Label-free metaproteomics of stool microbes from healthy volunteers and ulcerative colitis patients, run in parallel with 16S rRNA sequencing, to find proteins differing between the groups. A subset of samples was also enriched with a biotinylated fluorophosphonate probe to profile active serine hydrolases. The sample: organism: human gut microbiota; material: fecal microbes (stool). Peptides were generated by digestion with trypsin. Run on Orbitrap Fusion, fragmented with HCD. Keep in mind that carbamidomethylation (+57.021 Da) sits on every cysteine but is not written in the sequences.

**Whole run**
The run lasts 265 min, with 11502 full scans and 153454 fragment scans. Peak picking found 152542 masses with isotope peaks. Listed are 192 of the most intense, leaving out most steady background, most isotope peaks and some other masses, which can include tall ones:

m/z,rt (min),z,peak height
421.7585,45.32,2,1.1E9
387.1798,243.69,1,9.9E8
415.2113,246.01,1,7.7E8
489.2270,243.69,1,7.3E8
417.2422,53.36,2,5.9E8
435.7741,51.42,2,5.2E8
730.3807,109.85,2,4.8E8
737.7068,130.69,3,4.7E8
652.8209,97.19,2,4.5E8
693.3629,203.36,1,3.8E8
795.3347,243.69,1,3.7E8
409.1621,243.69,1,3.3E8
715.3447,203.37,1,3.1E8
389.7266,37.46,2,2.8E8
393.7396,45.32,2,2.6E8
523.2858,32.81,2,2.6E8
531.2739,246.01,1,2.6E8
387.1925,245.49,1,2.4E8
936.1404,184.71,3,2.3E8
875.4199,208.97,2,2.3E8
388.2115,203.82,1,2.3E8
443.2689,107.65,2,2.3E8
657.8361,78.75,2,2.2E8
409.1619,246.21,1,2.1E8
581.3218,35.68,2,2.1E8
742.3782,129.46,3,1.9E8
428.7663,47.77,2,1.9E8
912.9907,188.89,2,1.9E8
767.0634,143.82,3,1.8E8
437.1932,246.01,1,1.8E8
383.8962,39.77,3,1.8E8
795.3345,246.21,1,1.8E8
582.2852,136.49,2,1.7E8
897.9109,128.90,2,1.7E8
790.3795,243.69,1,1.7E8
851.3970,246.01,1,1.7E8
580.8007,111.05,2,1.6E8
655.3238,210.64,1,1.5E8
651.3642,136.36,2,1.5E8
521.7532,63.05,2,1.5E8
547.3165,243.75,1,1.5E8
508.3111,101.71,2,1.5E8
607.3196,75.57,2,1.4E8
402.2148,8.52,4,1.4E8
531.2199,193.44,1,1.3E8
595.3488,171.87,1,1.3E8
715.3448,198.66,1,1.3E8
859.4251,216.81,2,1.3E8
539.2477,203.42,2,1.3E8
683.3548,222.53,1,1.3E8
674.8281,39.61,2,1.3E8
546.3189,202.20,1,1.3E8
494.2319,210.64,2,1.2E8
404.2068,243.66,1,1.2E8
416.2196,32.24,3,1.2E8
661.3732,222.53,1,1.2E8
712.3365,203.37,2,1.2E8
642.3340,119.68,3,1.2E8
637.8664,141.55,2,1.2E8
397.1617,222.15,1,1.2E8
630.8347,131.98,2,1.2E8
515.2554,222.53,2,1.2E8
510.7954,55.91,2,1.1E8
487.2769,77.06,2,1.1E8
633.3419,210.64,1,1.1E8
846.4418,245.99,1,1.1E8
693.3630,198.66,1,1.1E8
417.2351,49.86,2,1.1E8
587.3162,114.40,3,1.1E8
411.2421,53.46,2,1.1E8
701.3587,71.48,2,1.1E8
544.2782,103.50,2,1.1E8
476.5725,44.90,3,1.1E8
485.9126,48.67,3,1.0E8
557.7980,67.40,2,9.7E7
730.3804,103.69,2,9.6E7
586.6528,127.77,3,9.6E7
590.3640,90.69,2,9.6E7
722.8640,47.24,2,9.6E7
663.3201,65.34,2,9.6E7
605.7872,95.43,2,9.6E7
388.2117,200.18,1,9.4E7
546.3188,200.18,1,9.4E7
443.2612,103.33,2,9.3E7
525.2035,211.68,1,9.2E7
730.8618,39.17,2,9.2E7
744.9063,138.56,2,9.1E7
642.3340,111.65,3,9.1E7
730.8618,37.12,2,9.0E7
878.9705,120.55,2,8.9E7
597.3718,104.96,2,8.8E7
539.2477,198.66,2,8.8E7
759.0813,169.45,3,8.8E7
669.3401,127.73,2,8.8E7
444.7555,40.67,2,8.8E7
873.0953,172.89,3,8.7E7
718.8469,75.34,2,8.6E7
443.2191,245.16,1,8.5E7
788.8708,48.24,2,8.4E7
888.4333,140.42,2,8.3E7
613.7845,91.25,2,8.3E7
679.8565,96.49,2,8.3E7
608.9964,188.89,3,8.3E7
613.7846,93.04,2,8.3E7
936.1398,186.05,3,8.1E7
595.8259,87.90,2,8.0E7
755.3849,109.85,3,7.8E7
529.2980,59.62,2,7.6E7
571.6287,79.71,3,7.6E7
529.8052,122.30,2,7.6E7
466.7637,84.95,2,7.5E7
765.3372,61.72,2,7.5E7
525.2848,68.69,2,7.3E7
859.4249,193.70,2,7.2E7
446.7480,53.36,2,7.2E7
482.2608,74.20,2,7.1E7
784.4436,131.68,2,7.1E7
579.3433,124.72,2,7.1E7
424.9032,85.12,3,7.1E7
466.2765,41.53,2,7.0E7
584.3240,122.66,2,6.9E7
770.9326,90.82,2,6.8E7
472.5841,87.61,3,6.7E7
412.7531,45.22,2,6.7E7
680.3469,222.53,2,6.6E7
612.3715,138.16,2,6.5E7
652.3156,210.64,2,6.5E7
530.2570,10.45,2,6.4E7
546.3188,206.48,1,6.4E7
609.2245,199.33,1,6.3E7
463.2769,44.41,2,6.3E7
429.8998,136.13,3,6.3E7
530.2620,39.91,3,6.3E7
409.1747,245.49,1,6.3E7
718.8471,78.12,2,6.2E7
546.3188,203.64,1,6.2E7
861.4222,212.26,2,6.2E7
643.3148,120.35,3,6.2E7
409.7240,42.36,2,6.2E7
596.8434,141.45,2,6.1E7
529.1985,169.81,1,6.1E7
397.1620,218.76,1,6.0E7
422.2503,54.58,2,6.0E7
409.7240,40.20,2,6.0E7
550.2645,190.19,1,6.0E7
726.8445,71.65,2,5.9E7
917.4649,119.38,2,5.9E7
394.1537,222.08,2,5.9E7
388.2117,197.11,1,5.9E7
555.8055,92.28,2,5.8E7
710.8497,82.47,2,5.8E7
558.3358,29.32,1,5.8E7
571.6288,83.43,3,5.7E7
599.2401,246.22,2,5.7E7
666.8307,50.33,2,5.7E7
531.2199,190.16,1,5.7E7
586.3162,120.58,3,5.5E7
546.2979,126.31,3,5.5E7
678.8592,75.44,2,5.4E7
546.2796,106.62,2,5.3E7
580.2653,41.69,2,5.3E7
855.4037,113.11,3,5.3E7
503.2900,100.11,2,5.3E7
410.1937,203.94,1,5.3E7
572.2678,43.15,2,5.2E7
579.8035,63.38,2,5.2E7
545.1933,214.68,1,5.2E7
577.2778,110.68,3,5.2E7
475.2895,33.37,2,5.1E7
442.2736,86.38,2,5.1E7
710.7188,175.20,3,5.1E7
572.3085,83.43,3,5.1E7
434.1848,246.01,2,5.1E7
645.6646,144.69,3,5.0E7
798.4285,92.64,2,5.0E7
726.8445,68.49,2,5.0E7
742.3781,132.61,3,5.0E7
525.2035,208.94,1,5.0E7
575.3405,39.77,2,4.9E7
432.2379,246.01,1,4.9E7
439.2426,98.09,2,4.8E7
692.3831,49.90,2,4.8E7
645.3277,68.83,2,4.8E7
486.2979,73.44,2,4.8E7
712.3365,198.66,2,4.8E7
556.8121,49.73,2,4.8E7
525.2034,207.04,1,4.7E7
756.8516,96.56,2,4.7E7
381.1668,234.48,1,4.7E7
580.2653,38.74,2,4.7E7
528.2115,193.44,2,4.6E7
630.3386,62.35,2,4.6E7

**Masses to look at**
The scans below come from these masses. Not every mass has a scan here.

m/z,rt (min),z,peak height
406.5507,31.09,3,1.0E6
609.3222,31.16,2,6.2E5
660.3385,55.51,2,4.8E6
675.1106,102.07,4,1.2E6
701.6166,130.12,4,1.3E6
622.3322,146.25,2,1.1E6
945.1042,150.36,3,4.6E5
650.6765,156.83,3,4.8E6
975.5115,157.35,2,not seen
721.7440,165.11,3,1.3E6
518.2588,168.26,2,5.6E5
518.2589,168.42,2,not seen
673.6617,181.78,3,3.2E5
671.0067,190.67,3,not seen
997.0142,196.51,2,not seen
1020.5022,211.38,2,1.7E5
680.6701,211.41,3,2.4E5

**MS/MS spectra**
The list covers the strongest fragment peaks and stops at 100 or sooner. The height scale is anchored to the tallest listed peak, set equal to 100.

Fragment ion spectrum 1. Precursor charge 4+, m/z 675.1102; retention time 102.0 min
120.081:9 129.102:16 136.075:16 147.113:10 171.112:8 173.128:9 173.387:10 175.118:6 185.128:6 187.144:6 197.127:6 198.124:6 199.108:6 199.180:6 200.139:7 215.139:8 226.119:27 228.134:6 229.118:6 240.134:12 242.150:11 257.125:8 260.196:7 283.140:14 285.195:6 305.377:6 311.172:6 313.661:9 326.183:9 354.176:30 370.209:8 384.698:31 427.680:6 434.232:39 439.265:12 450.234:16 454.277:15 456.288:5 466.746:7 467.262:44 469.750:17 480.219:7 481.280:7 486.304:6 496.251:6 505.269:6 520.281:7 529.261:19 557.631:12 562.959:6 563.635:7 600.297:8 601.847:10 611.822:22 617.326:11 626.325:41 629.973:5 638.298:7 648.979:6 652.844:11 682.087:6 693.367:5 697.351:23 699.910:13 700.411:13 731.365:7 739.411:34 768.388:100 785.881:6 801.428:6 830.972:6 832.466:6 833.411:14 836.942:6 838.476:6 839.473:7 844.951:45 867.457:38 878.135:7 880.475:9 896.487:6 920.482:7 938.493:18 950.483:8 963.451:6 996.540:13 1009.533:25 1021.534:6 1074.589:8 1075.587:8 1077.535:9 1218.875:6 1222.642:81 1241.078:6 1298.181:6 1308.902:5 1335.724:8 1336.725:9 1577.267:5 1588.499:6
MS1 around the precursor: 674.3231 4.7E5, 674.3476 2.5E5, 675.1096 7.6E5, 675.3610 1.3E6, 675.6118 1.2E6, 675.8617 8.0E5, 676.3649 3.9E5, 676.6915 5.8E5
Fragment matches: 147.113 y1 +K, 260.196 y2 +I, 454.277 y4 +GH, 739.411 y7 +LGD, 370.209 y7^2, 838.476 y8 +V, 996.540 y10 +GT, 1222.642 y12 +PE, 611.822 y12^2, 1335.724 y13 +I, 844.951 y17^2, 563.635 y17^3, 880.475 y18^2 +A, 529.261 b5, 313.661 b6^2 +P, 697.351 b7 +A, 768.388 b8 +A, 384.698 b8^2, 867.457 b9 +V, 434.232 b9^2, 938.493 b10 +A, 469.750 b10^2, 1009.533 b11 +A, 505.269 b11^2, 129.102 y1-H2O, 240.134 b2-H2O, 920.482 b10-H2O, 171.112 internal AV, 185.128 internal AI, 198.124 internal PQ-CO, 226.119 internal PQ, 242.150 internal AAV, 257.125 internal QGA, 283.140 internal PQG, 311.172 internal AAPA, 354.176 internal APQG, 467.262 internal PQGAI, 481.280 internal PAAVAA, 1336.725 y13 M+1
Matches:
1. KEEAAPAAVAAPQGAIPEGTVLGDGHIK: confident

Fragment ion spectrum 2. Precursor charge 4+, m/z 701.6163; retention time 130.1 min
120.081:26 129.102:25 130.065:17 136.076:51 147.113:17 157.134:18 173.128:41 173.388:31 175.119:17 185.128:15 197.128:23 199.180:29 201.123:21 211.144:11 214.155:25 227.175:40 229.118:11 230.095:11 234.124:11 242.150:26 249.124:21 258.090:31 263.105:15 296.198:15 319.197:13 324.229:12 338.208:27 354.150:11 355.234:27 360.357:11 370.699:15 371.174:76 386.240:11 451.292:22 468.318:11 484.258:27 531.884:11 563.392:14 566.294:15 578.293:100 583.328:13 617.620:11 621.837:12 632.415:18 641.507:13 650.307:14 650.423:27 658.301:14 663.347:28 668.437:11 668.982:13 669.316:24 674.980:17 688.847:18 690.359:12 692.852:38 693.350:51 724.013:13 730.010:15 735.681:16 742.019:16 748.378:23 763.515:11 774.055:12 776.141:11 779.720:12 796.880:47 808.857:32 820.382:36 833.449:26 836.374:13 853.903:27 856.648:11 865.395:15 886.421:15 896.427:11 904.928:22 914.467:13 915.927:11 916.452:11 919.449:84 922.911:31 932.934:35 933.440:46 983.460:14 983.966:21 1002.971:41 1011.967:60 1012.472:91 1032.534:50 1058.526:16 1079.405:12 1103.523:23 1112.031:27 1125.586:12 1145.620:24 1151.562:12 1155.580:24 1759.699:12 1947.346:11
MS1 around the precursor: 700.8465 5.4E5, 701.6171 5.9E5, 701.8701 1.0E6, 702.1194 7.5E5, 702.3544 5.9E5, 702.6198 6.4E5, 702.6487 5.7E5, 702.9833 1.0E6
Fragment matches: 147.113 y1 +K, 319.197 y3 +TA, 748.378 y7, 688.847 y12^2, 796.880 y14^2 +SE, 853.903 y15^2 +N, 932.934 y17^2 +GT, 983.460 y18^2 +T, 1011.967 y19^2 +G, 674.980 y19^3, 1112.031 y21^2 +SL, 242.150 b2 +QL, 355.234 b3 +L, 468.318 b4 +L, 668.437 b6 +LS, 129.102 y1-H2O, 201.123 y2-NH3, 1002.971 y19-H2O^2, 1103.523 y21-NH3^2, 338.208 b3-NH3, 451.292 b4-NH3, 563.392 b5-H2O, 650.423 b6-H2O, 763.515 b7-H2O, 214.155 a2, 120.081 immonium F, 933.440 y17^2 M+1, 983.966 y18^2 M+1, 1012.472 y19^2 M+1
Matches:
1. QLLLLSLGTGTNSEFDKTHTAQETAK: confident
Apparently also in the isolation window: CPLLVDSEGWVK, 2+, precursor 701.86. Ions: 258.090 b2, 371.174 b3, 484.258 b4, 583.328 b5, 820.382 y7, 919.449 y8, 1032.534 y9, 1145.620 y10

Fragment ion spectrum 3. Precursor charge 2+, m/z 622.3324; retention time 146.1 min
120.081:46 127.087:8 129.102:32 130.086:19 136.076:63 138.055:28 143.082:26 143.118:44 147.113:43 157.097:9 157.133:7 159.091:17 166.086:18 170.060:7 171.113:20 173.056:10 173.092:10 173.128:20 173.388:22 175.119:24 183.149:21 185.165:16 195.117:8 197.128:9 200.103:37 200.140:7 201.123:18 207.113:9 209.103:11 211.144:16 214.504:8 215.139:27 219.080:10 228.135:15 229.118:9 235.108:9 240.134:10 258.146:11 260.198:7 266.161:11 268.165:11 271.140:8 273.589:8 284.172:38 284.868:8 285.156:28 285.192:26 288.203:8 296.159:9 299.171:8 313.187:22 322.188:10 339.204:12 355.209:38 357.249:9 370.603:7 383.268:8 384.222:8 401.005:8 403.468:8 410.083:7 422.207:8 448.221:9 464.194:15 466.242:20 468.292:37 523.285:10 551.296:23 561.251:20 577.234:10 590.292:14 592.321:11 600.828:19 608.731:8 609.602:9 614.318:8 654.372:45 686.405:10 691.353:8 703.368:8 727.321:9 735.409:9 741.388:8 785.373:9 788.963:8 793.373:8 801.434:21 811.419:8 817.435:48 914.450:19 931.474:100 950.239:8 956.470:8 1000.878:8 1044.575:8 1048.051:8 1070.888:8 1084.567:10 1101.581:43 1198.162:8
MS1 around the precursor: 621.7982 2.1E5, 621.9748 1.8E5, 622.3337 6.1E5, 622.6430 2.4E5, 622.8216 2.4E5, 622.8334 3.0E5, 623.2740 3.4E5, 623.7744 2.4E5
Fragment matches: 147.113 y1 +K, 284.172 y2 +H, 355.209 y3 +A, 468.292 y4 +L, 654.372 y5 +W, 817.435 y6 +Y, 931.474 y7 +N, 466.242 y7^2, 1101.581 y9 +GI, 551.296 y9^2, 143.082 b1 +[+43.0058]-V, 200.103 b2 +G, 313.187 b3 +I, 590.292 b5 +NY, 129.102 y1-H2O, 130.086 y1-NH3, 266.161 y2-H2O, 914.450 y7-NH3, 1084.567 y9-NH3, 285.192 a3, 143.118 internal GI-CO, 171.113 internal GI, 200.140 internal IN-CO, 209.103 internal AH, 228.135 internal IN, 285.156 internal GIN, 322.188 internal LAH, 448.221 internal GINY, 464.194 internal NYW, 136.076 immonium Y, 159.091 immonium W
Matches:
1. [+43.0058]-VGINYWLAHK: fairly confident

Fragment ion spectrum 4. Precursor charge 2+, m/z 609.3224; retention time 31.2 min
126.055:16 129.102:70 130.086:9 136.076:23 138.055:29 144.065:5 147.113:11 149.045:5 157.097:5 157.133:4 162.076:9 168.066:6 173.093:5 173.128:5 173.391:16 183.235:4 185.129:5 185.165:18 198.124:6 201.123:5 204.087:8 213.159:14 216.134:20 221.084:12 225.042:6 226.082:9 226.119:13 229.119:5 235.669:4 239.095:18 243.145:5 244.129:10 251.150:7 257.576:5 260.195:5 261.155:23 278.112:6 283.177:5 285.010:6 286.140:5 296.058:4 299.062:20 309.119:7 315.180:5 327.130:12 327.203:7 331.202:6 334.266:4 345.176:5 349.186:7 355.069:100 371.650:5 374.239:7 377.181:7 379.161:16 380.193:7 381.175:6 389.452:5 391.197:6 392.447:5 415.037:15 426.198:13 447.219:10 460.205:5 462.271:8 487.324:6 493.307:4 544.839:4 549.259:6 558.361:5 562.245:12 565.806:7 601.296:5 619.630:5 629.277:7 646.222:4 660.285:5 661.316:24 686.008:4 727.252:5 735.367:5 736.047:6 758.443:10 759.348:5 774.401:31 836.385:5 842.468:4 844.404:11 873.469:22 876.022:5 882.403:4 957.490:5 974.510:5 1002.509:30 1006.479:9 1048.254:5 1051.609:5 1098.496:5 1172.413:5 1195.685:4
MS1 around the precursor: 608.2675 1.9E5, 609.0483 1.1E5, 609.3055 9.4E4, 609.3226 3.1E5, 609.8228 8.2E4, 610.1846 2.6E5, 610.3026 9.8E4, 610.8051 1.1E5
Fragment matches: 147.113 y1 +K, 261.155 y2 +N, 374.239 y3 +I, 487.324 y4 +L, 558.361 y5 +A, 758.443 y7 +AE, 873.469 y8 +D, 1002.509 y9 +E, 565.806 y10^2 +K, 216.134 b2 +SK, 345.176 b3 +E, 460.205 b4 +D, 660.285 b6 +AE, 844.404 b8 +AL, 957.490 b9 +I, 129.102 y1-H2O, 130.086 y1-NH3, 243.145 y2-H2O, 244.129 y2-NH3, 198.124 b2-H2O
Matches:
1. SKEDAEALINK: confident

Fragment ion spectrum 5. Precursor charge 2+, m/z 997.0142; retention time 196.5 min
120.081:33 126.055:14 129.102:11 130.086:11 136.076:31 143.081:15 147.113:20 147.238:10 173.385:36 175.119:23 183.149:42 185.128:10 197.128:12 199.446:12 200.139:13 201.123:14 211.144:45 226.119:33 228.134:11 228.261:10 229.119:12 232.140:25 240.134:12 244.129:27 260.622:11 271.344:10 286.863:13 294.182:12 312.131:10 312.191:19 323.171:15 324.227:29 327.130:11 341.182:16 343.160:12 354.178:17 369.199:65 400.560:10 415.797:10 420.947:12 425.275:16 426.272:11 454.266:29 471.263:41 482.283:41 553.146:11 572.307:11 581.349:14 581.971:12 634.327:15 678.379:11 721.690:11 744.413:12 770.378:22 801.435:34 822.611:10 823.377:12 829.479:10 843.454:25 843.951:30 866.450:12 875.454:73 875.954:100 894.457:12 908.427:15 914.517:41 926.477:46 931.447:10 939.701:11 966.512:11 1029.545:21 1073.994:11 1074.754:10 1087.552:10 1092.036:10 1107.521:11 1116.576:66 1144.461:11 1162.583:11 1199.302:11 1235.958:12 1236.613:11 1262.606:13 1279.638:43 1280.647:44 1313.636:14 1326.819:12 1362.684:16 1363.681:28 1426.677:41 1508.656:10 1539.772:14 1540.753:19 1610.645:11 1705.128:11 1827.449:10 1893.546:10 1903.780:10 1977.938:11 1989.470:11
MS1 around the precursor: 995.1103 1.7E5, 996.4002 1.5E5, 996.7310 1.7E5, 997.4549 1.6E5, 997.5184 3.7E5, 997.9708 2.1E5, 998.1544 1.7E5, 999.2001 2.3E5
Fragment matches: 175.119 y1 +R, 232.140 y2 +G, 369.199 y3 +H, 482.283 y4 +I, 581.349 y5 +V, 744.413 y6 +Y, 801.435 y7 +G, 914.517 y8 +L, 1029.545 y9 +D, 1116.576 y10 +S, 1279.638 y11 +Y, 1426.677 y12 +M[+15.9949], 1539.772 y13 +L, 770.378 y13^2, 875.454 y15^2 +PL, 143.081 b1 +[+43.0058]-V, 244.129 b2 +T, 341.182 b3 +P, 454.266 b4 +L, 1262.606 y11-NH3, 1362.684 y12-CH4SO, 843.454 y15-CH4SO^2, 866.450 y15-H2O^2, 226.119 b2-H2O, 323.171 b3-H2O, 426.272 a4, 294.182 internal TPL-H2O, 312.191 internal TPL, 324.227 internal PLL, 425.275 internal TPLL, 471.263 internal PLLM[+15.9949], 634.327 internal PLLM[+15.9949]Y, 136.076 immonium Y, 843.951 y15-CH4SO^2 M+1, 875.954 y15^2 M+1, 1280.647 y11 M+1
Matches:
1. [+43.0058]-VTPLLM[+15.9949]YSDLGYVIHGR: fairly confident

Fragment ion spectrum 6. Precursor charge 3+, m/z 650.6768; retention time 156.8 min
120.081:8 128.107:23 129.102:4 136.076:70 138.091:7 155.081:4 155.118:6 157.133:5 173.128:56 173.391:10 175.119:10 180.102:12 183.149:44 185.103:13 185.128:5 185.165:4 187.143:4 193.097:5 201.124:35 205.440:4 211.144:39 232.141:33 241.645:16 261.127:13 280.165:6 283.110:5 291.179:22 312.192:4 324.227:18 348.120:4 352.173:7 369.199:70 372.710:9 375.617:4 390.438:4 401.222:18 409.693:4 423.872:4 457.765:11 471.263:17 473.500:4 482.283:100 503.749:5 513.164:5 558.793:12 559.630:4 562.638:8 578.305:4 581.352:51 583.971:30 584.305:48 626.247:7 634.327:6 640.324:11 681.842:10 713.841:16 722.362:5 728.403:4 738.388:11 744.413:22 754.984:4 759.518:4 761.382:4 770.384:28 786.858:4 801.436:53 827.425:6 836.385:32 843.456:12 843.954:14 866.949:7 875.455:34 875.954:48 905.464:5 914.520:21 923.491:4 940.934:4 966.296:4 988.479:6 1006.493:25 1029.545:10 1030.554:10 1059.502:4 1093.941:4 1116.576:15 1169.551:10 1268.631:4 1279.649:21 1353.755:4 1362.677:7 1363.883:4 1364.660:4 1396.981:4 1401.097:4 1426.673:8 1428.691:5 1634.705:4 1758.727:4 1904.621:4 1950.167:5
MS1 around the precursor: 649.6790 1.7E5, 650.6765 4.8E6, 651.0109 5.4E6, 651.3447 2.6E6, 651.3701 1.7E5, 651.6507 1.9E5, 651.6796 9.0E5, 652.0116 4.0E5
Relative to scan 5, this peptide measures about 43.01 Da lighter. The peaks in common include scan 5's y7, y8, y9, y10, y11, y12, y13^2 and y15^2. Shifted by that mass: scan 5's b2 to 201.124.
Fragment matches: 175.119 y1 +R, 232.141 y2 +G, 369.199 y3 +H, 185.103 y3^2, 482.283 y4 +I, 241.645 y4^2, 581.352 y5 +V, 291.179 y5^2, 744.413 y6 +Y, 372.710 y6^2, 801.436 y7 +G, 401.222 y7^2, 914.520 y8 +L, 457.765 y8^2, 1029.545 y9 +D, 1116.576 y10 +S, 558.793 y10^2, 1279.649 y11 +Y, 640.324 y11^2, 1426.673 y12 +M[+15.9949], 713.841 y12^2, 770.384 y13^2 +L, 875.455 y15^2 +PL, 583.971 y15^3, 201.124 b2 +VT, 352.173 y3-NH3, 1362.677 y12-CH4SO, 681.842 y12-CH4SO^2, 738.388 y13-CH4SO^2, 761.382 y13-H2O^2, 843.456 y15-CH4SO^2, 280.165 b3-H2O, 173.128 a2, 183.149 internal PL-CO, 211.144 internal PL, 261.127 internal LM[+15.9949], 312.192 internal TPL, 324.227 internal PLL, 471.263 internal PLLM[+15.9949], 513.164 internal M[+15.9949]YSD, 634.327 internal PLLM[+15.9949]Y, 136.076 immonium Y, 584.305 y15^3 M+1, 843.954 y15-CH4SO^2 M+1, 875.954 y15^2 M+1, 1030.554 y9 M+1
Matches:
1. VTPLLM[+15.9949]YSDLGYVIHGR: confident

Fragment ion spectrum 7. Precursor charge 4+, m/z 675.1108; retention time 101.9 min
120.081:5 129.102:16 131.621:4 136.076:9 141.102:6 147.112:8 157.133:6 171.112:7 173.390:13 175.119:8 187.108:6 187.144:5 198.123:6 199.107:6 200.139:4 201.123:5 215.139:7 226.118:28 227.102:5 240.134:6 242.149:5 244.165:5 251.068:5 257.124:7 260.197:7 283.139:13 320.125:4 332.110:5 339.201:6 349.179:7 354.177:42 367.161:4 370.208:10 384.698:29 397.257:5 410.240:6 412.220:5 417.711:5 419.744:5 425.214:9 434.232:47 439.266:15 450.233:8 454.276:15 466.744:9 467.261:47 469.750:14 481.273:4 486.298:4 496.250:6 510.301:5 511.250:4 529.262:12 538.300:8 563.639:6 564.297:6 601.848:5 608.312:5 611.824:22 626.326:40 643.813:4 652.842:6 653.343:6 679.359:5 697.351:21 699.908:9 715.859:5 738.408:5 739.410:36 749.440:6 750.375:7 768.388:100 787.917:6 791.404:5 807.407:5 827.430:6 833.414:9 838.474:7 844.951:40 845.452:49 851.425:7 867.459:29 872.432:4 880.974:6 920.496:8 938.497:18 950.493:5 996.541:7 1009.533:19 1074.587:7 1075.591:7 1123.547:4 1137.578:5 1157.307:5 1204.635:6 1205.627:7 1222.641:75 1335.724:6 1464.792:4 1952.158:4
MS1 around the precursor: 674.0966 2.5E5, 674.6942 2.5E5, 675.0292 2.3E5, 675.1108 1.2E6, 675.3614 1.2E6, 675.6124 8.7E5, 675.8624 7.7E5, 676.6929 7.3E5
Same precursor as scan 1 and at about the same time. Shared peaks include that scan's y7^2, y8, y10, y12, y12^2, y13, y17^2 and y17^3.
Fragment matches: 147.112 y1 +K, 260.197 y2 +I, 397.257 y3 +H, 454.276 y4 +G, 739.410 y7 +LGD, 370.208 y7^2, 838.474 y8 +V, 419.744 y8^2, 996.541 y10 +GT, 1222.641 y12 +PE, 611.824 y12^2, 1335.724 y13 +I, 844.951 y17^2, 563.639 y17^3, 529.262 b5, 697.351 b7 +PA, 349.179 b7^2, 768.388 b8 +A, 384.698 b8^2, 867.459 b9 +V, 434.232 b9^2, 938.497 b10 +A, 469.750 b10^2, 1009.533 b11 +A, 129.102 y1-H2O, 1204.635 y12-H2O, 1205.627 y12-NH3, 787.917 y16-NH3^2, 240.134 b2-H2O, 511.250 b5-H2O, 750.375 b8-H2O, 171.112 internal AV, 198.123 internal PQ-CO, 199.107 internal PE-CO, 201.123 internal TV, 226.118 internal PQ, 227.102 internal PE, 242.149 internal AAV, 257.124 internal QGA, 283.139 internal PQG, 339.201 internal PAAV, 354.177 internal APQG, 410.240 internal PAAVA, 467.261 internal PQGAI, 481.273 internal PAAVAA, 845.452 y17^2 M+1
Matches:
1. KEEAAPAAVAAPQGAIPEGTVLGDGHIK: confident

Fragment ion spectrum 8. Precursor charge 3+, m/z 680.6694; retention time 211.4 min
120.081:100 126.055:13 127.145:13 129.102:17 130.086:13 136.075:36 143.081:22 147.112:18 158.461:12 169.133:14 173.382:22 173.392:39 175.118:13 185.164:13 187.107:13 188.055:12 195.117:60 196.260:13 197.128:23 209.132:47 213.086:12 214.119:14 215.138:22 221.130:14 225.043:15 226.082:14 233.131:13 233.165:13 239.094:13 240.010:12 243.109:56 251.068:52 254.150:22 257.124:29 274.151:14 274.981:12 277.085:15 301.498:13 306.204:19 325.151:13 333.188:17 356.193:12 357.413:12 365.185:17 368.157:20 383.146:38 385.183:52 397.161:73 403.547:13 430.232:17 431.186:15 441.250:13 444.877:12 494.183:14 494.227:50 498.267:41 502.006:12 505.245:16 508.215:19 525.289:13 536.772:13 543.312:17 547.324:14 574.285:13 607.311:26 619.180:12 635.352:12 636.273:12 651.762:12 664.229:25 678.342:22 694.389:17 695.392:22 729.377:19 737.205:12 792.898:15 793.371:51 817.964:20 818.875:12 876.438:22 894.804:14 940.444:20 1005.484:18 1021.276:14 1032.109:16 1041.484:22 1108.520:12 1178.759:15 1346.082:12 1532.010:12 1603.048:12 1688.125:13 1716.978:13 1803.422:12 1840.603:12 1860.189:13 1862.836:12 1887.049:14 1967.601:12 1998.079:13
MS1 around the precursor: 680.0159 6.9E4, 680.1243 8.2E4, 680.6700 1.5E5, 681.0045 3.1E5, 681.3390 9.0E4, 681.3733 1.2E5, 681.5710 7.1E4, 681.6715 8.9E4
Fragment matches: 147.112 y1 +K, 365.185 y3 +M[+15.9949]A, 494.227 y4 +E, 607.311 y5 +I, 678.342 y6 +A, 793.371 y7 +D, 940.444 y8 +F, 1041.484 y9 +T, 143.081 b1 +[+43.0058]-V, 257.124 b2 +N, 385.183 b3 +Q, 498.267 b4 +I, 129.102 y1-H2O, 130.086 y1-NH3, 430.232 y4-CH4SO, 543.312 y5-CH4SO, 729.377 y7-CH4SO, 368.157 b3-NH3, 356.193 internal NQI, 120.081 immonium F
Matches:
1. [+43.0058]-VNQIGTLTETFDAIEM[+15.9949]AK: fairly confident

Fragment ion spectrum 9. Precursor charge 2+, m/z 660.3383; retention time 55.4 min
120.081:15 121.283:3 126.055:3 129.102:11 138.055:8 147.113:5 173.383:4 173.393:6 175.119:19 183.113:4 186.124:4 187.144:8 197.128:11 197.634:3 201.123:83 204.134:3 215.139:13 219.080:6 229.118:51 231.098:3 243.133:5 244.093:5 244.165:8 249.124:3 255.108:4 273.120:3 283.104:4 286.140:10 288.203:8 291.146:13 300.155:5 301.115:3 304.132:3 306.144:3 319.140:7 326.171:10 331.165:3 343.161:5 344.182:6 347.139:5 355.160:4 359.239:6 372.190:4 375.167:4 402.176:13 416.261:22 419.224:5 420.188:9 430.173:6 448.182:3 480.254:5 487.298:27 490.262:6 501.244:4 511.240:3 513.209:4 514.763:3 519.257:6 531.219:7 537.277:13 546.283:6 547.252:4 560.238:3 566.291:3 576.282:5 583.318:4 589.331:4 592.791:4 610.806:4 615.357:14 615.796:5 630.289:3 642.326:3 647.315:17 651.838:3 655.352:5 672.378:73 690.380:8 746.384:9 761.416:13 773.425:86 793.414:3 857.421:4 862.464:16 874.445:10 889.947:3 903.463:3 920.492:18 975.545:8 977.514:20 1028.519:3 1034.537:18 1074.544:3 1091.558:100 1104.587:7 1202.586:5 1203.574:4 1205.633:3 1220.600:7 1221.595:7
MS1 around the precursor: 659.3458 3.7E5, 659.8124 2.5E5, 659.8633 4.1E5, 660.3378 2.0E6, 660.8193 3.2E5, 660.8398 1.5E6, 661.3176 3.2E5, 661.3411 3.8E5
Fragment matches: 175.119 y1 +R, 288.203 y2 +I, 359.239 y3 +A, 416.261 y4 +G, 487.298 y5 +A, 615.357 y6 +Q, 672.378 y7 +G, 773.425 y8 +T, 920.492 y9 +F, 977.514 y10 +G, 1034.537 y11 +G, 1091.558 y12 +G, 546.283 y12^2, 1220.600 y13 +E, 610.806 y13^2, 229.118 b2 +VE, 286.140 b3 +G, 343.161 b4 +G, 547.252 b6 +GF, 655.352 y7-NH3, 903.463 y9-NH3, 480.254 y10-H2O^2, 537.277 y12-H2O^2, 1202.586 y13-H2O, 1203.574 y13-NH3, 630.289 b7-H2O, 201.123 a2, 519.257 a6, 244.093 internal EGG, 249.124 internal FT, 301.115 internal EGGG, 306.144 internal GFT, 319.140 internal GGGF, 120.081 immonium F, 1221.595 y13 M+1
Matches:
1. VEGGGFTGQAGAIR: confident

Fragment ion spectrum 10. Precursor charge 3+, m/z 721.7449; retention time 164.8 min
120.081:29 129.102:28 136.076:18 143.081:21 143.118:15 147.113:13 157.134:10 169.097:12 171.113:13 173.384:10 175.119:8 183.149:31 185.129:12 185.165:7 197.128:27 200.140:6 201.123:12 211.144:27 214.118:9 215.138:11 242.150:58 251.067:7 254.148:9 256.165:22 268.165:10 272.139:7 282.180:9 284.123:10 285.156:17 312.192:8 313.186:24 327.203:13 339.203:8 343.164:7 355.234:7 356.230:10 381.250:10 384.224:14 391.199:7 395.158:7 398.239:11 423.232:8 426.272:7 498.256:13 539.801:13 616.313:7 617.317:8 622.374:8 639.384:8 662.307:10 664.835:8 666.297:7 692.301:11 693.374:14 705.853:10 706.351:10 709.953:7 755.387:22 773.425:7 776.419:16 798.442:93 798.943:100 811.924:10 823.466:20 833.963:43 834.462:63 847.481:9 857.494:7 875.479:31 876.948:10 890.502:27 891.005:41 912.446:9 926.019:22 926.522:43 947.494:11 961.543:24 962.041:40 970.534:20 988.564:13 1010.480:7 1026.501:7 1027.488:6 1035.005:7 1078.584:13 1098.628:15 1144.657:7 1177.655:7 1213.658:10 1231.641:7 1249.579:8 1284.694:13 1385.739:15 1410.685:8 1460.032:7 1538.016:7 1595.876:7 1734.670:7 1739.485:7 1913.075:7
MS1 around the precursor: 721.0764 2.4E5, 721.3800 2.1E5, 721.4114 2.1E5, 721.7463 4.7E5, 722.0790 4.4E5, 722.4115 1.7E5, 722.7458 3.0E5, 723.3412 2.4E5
Fragment matches: 175.119 y1 +R, 423.232 y3 +FT, 823.466 y7, 970.534 y8 +F, 1098.628 y9 +K, 1213.658 y10 +D, 1284.694 y11 +A, 1385.739 y12 +T, 693.374 y12^2, 1595.876 y14 +PI, 798.442 y14^2, 833.963 y15^2 +A, 890.502 y16^2 +L, 926.019 y17^2 +A, 961.543 y18^2 +A, 143.081 b2 +AA, 242.150 b3 +V, 313.186 b4 +A, 384.224 b5 +A, 356.230 a5, 256.165 internal AAL, 282.180 internal LAP, 312.192 internal PIT, 327.203 internal AALA, 355.234 internal VAAL, 391.199 internal DKF, 498.256 internal PITAD, 120.081 immonium F, 798.943 y14^2 M+1, 834.462 y15^2 M+1, 891.005 y16^2 M+1, 926.522 y17^2 M+1, 962.041 y18^2 M+1
Matches:
1. AAVAALAPITADKFTTVVFTR: confident

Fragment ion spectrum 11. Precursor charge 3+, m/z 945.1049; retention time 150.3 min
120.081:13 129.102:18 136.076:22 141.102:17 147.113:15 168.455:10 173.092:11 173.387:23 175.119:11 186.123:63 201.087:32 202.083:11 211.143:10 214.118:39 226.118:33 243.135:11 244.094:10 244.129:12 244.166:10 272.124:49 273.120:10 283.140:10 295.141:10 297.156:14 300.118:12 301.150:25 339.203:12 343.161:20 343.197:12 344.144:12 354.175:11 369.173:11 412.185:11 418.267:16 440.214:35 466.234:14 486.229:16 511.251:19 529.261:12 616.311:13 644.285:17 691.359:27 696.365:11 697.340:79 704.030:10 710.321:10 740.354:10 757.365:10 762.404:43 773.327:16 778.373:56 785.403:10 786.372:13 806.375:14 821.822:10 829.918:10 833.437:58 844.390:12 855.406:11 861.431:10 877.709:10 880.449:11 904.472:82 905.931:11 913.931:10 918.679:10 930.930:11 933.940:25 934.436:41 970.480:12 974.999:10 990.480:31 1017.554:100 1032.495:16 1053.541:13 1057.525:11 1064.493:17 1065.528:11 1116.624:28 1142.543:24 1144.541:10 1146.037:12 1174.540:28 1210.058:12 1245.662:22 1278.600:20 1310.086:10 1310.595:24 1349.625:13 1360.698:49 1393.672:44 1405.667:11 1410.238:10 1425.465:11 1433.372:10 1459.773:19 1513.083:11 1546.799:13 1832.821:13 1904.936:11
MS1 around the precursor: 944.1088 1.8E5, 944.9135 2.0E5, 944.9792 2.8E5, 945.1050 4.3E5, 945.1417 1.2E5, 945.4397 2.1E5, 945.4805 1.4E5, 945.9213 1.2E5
Fragment matches: 175.119 y1 +R, 226.118 y3^2 +EF, 778.373 y6 +PET, 1053.541 y8 +FK, 1393.672 y12, 697.340 y12^2, 933.940 y16^2, 990.480 y17^2 +I, 1310.086 y23^2, 214.118 b2 +NV, 301.150 b3 +S, 486.229 b5 +NA, 1278.600 y11-H2O, 283.140 b3-H2O, 186.123 a2, 244.094 internal GGE, 273.120 internal SNA, 616.311 internal PGGEFK, 120.081 immonium F, 136.076 immonium Y, 934.436 y16^2 M+1, 1310.595 y23^2 M+1
Matches:
1. NVSNAGYM[+15.9949]IGTWEPGGEFKPETEFR picked at isotope +1: fairly confident

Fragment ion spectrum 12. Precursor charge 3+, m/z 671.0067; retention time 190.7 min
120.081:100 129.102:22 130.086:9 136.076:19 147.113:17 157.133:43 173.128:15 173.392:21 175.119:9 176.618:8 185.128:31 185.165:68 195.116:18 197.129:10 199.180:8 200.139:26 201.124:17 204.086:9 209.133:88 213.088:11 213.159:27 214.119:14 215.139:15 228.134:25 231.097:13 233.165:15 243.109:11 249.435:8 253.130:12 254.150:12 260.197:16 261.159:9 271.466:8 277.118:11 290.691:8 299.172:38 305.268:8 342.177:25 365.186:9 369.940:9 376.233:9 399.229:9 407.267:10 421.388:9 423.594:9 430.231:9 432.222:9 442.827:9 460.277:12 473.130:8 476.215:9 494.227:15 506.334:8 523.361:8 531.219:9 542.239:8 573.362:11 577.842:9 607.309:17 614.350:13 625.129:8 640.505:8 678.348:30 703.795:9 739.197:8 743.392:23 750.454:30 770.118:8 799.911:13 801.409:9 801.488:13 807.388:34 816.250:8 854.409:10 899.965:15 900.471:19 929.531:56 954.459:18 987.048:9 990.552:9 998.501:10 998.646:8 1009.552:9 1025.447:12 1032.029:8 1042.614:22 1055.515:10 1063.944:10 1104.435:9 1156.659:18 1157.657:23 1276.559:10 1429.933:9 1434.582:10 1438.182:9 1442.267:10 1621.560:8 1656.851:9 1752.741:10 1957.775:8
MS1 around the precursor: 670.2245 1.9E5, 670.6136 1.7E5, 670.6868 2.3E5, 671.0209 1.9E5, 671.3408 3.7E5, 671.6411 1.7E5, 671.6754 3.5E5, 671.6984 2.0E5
Fragment matches: nothing assigned
Matches: no confident match

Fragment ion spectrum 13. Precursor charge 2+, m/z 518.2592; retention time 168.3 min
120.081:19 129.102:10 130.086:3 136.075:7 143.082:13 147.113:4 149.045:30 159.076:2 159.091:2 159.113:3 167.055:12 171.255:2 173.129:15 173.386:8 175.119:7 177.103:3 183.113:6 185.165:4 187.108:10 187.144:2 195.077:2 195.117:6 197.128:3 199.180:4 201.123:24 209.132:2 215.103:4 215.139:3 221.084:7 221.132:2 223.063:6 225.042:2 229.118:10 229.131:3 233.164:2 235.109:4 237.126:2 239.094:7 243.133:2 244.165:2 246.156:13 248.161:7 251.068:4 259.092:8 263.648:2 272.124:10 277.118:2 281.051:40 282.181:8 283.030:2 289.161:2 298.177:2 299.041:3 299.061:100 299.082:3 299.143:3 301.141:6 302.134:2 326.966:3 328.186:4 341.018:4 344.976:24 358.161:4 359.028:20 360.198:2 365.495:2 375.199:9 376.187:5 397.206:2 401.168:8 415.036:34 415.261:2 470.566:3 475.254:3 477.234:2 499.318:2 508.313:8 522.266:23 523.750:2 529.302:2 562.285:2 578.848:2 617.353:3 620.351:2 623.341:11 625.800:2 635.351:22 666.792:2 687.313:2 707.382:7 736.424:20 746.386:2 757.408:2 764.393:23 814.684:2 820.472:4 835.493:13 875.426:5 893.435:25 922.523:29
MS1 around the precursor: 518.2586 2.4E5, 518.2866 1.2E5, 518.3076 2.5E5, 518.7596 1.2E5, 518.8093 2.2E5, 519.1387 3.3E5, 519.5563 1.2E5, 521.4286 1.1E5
Fragment matches: 175.119 y1 +R, 246.156 y2 +A, 375.199 y3 +E, 522.266 y4 +F, 635.351 y5 +L, 764.393 y6 +E, 893.435 y7 +E, 143.082 b1 +[+43.0058]-V, 272.124 b2 +E, 401.168 b3 +E, 229.131 y2-NH3, 746.386 y6-H2O, 875.426 y7-H2O, 120.081 immonium F
Matches:
1. [+43.0058]-VEELFEAR: fairly confident

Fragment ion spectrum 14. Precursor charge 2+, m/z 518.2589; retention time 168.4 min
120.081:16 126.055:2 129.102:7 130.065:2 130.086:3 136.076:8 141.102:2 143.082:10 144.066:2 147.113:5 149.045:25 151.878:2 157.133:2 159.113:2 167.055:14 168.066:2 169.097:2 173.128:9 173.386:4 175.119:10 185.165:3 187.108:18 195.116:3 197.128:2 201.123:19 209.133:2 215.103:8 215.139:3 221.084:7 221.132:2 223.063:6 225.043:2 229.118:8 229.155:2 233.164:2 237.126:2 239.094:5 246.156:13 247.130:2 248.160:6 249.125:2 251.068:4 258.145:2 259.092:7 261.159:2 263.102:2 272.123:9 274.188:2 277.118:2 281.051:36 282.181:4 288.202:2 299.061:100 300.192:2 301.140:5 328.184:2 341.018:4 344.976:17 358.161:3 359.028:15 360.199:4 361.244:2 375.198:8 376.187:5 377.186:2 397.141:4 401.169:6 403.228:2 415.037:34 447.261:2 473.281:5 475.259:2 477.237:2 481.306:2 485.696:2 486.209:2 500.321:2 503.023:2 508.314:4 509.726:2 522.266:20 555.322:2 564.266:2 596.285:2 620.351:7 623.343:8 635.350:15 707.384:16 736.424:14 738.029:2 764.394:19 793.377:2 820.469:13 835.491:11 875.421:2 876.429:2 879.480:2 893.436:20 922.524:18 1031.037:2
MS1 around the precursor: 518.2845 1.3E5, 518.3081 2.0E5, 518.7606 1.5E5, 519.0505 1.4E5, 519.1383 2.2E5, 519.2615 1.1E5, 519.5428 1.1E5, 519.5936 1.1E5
The same precursor as scan 13 and at about the same time. Shared peaks include that scan's b3, y1, y2, y3, y4, y5, y6 and y7.
Fragment matches: 175.119 y1 +R, 246.156 y2 +A, 375.198 y3 +E, 522.266 y4 +F, 635.350 y5 +L, 764.394 y6 +E, 893.436 y7 +E, 143.082 b1 +[+43.0058]-V, 272.123 b2 +E, 401.169 b3 +E, 875.421 y7-H2O, 120.081 immonium F
Matches:
1. [+43.0058]-VEELFEAR: fairly confident

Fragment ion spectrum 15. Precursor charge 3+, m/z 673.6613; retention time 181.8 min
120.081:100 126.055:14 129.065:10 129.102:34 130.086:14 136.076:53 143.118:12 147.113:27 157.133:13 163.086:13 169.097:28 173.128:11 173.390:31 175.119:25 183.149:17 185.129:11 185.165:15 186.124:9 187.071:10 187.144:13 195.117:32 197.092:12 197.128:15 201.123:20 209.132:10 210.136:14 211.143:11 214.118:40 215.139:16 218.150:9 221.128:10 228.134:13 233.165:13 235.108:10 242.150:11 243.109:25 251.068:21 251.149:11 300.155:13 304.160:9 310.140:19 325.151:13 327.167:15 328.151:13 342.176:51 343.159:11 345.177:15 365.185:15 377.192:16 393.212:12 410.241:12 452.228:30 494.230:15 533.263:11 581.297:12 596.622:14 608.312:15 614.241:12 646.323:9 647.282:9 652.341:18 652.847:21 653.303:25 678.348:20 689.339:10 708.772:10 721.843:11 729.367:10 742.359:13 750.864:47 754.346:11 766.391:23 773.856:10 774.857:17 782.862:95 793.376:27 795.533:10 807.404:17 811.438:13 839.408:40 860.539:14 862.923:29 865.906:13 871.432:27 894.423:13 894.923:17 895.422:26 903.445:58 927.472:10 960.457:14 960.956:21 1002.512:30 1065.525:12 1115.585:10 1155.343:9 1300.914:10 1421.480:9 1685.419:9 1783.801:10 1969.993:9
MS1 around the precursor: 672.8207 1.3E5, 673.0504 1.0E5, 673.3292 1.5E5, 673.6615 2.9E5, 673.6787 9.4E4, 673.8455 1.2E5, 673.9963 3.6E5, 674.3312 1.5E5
Against scan 8, the neutral mass is about 21.02 Da lighter. Recurring here: that scan's y1, y3, y4, y6 and y7.
Fragment matches: 147.113 y1 +K, 218.150 y2 +A, 365.185 y3 +M[+15.9949], 494.230 y4 +E, 304.160 y5^2 +I, 678.348 y6 +A, 793.376 y7 +D, 647.282 y11^2, 754.346 y13^2 +TL, 782.862 y14^2 +G, 839.408 y15^2 +I, 960.457 y17^2 +NQ, 214.118 b2 +VN, 342.176 b3 +Q, 129.102 y1-H2O, 130.086 y1-NH3, 201.123 y2-NH3, 750.864 y14-CH4SO^2, 773.856 y14-H2O^2, 807.404 y15-CH4SO^2, 894.423 y16-H2O^2, 894.923 y16-NH3^2, 197.092 b2-NH3, 325.151 b3-NH3, 186.124 a2, 300.155 internal DAI, 120.081 immonium F, 895.422 y16-NH3^2 M+1, 960.956 y17^2 M+1
Matches:
1. VNQIGTLTETFDAIEM[+15.9949]AK and a sodium ion in place of a proton (+21.982 Da), position not fixed by the fragments: fairly confident

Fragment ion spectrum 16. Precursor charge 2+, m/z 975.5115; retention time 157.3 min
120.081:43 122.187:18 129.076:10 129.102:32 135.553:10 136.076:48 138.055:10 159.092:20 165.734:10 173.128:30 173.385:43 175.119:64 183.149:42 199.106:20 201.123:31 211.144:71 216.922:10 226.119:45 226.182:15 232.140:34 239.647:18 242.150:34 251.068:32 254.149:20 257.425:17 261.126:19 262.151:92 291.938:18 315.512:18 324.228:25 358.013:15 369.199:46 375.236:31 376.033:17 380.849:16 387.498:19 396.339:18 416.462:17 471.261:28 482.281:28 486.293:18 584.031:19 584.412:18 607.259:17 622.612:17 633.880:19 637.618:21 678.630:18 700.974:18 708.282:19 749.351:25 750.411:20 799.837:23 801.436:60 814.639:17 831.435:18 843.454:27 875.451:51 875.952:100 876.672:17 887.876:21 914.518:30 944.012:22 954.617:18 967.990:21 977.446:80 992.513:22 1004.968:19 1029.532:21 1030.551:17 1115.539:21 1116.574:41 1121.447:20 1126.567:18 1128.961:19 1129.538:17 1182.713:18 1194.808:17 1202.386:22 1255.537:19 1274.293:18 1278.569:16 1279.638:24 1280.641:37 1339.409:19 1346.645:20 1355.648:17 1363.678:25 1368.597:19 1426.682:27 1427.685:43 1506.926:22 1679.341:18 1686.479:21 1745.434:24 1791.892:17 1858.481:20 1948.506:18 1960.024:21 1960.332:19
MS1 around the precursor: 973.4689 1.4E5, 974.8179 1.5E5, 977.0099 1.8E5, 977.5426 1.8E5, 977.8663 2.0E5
Same neutral mass as scan 6, at another charge. Recurring here: that scan's y4, y7, y8, y9, y10, y11, y12 and y15^2.
Fragment matches: 175.119 y1 +R, 232.140 y2 +G, 369.199 y3 +H, 482.281 y4 +I, 801.436 y7 +GYV, 914.518 y8 +L, 1029.532 y9 +D, 1116.574 y10 +S, 1279.638 y11 +Y, 1426.682 y12 +M[+15.9949], 875.451 y15^2 +PLL, 201.123 b2 +VT, 843.454 y15-CH4SO^2, 173.128 a2, 324.228 internal PLL, 471.261 internal PLLM[+15.9949], 136.076 immonium Y, 875.952 y15^2 M+1, 1280.641 y11 M+1, 1427.685 y12 M+1
Matches:
1. VTPLLM[+15.9949]YSDLGYVIHGR: confident

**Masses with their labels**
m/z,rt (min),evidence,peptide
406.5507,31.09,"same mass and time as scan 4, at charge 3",SKEDAEALINK
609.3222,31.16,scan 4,SKEDAEALINK
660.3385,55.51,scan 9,VEGGGFTGQAGAIR
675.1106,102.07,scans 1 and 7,KEEAAPAAVAAPQGAIPEGTVLGDGHIK
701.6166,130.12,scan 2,QLLLLSLGTGTNSEFDKTHTAQETAK
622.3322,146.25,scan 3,[+43.0058]-VGINYWLAHK
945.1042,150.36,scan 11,NVSNAGYM[+15.9949]IGTWEPGGEFKPETEFR picked at isotope +1
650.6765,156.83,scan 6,VTPLLM[+15.9949]YSDLGYVIHGR
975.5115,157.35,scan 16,VTPLLM[+15.9949]YSDLGYVIHGR
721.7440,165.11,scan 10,AAVAALAPITADKFTTVVFTR
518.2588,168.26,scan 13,[+43.0058]-VEELFEAR
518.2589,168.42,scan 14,[+43.0058]-VEELFEAR
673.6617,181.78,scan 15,"VNQIGTLTETFDAIEM[+15.9949]AK plus a sodium ion in place of a proton (+21.982 Da), site not determined"
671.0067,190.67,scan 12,no label
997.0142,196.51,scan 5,[+43.0058]-VTPLLM[+15.9949]YSDLGYVIHGR
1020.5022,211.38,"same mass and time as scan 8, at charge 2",[+43.0058]-VNQIGTLTETFDAIEM[+15.9949]AK
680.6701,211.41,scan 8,[+43.0058]-VNQIGTLTETFDAIEM[+15.9949]AK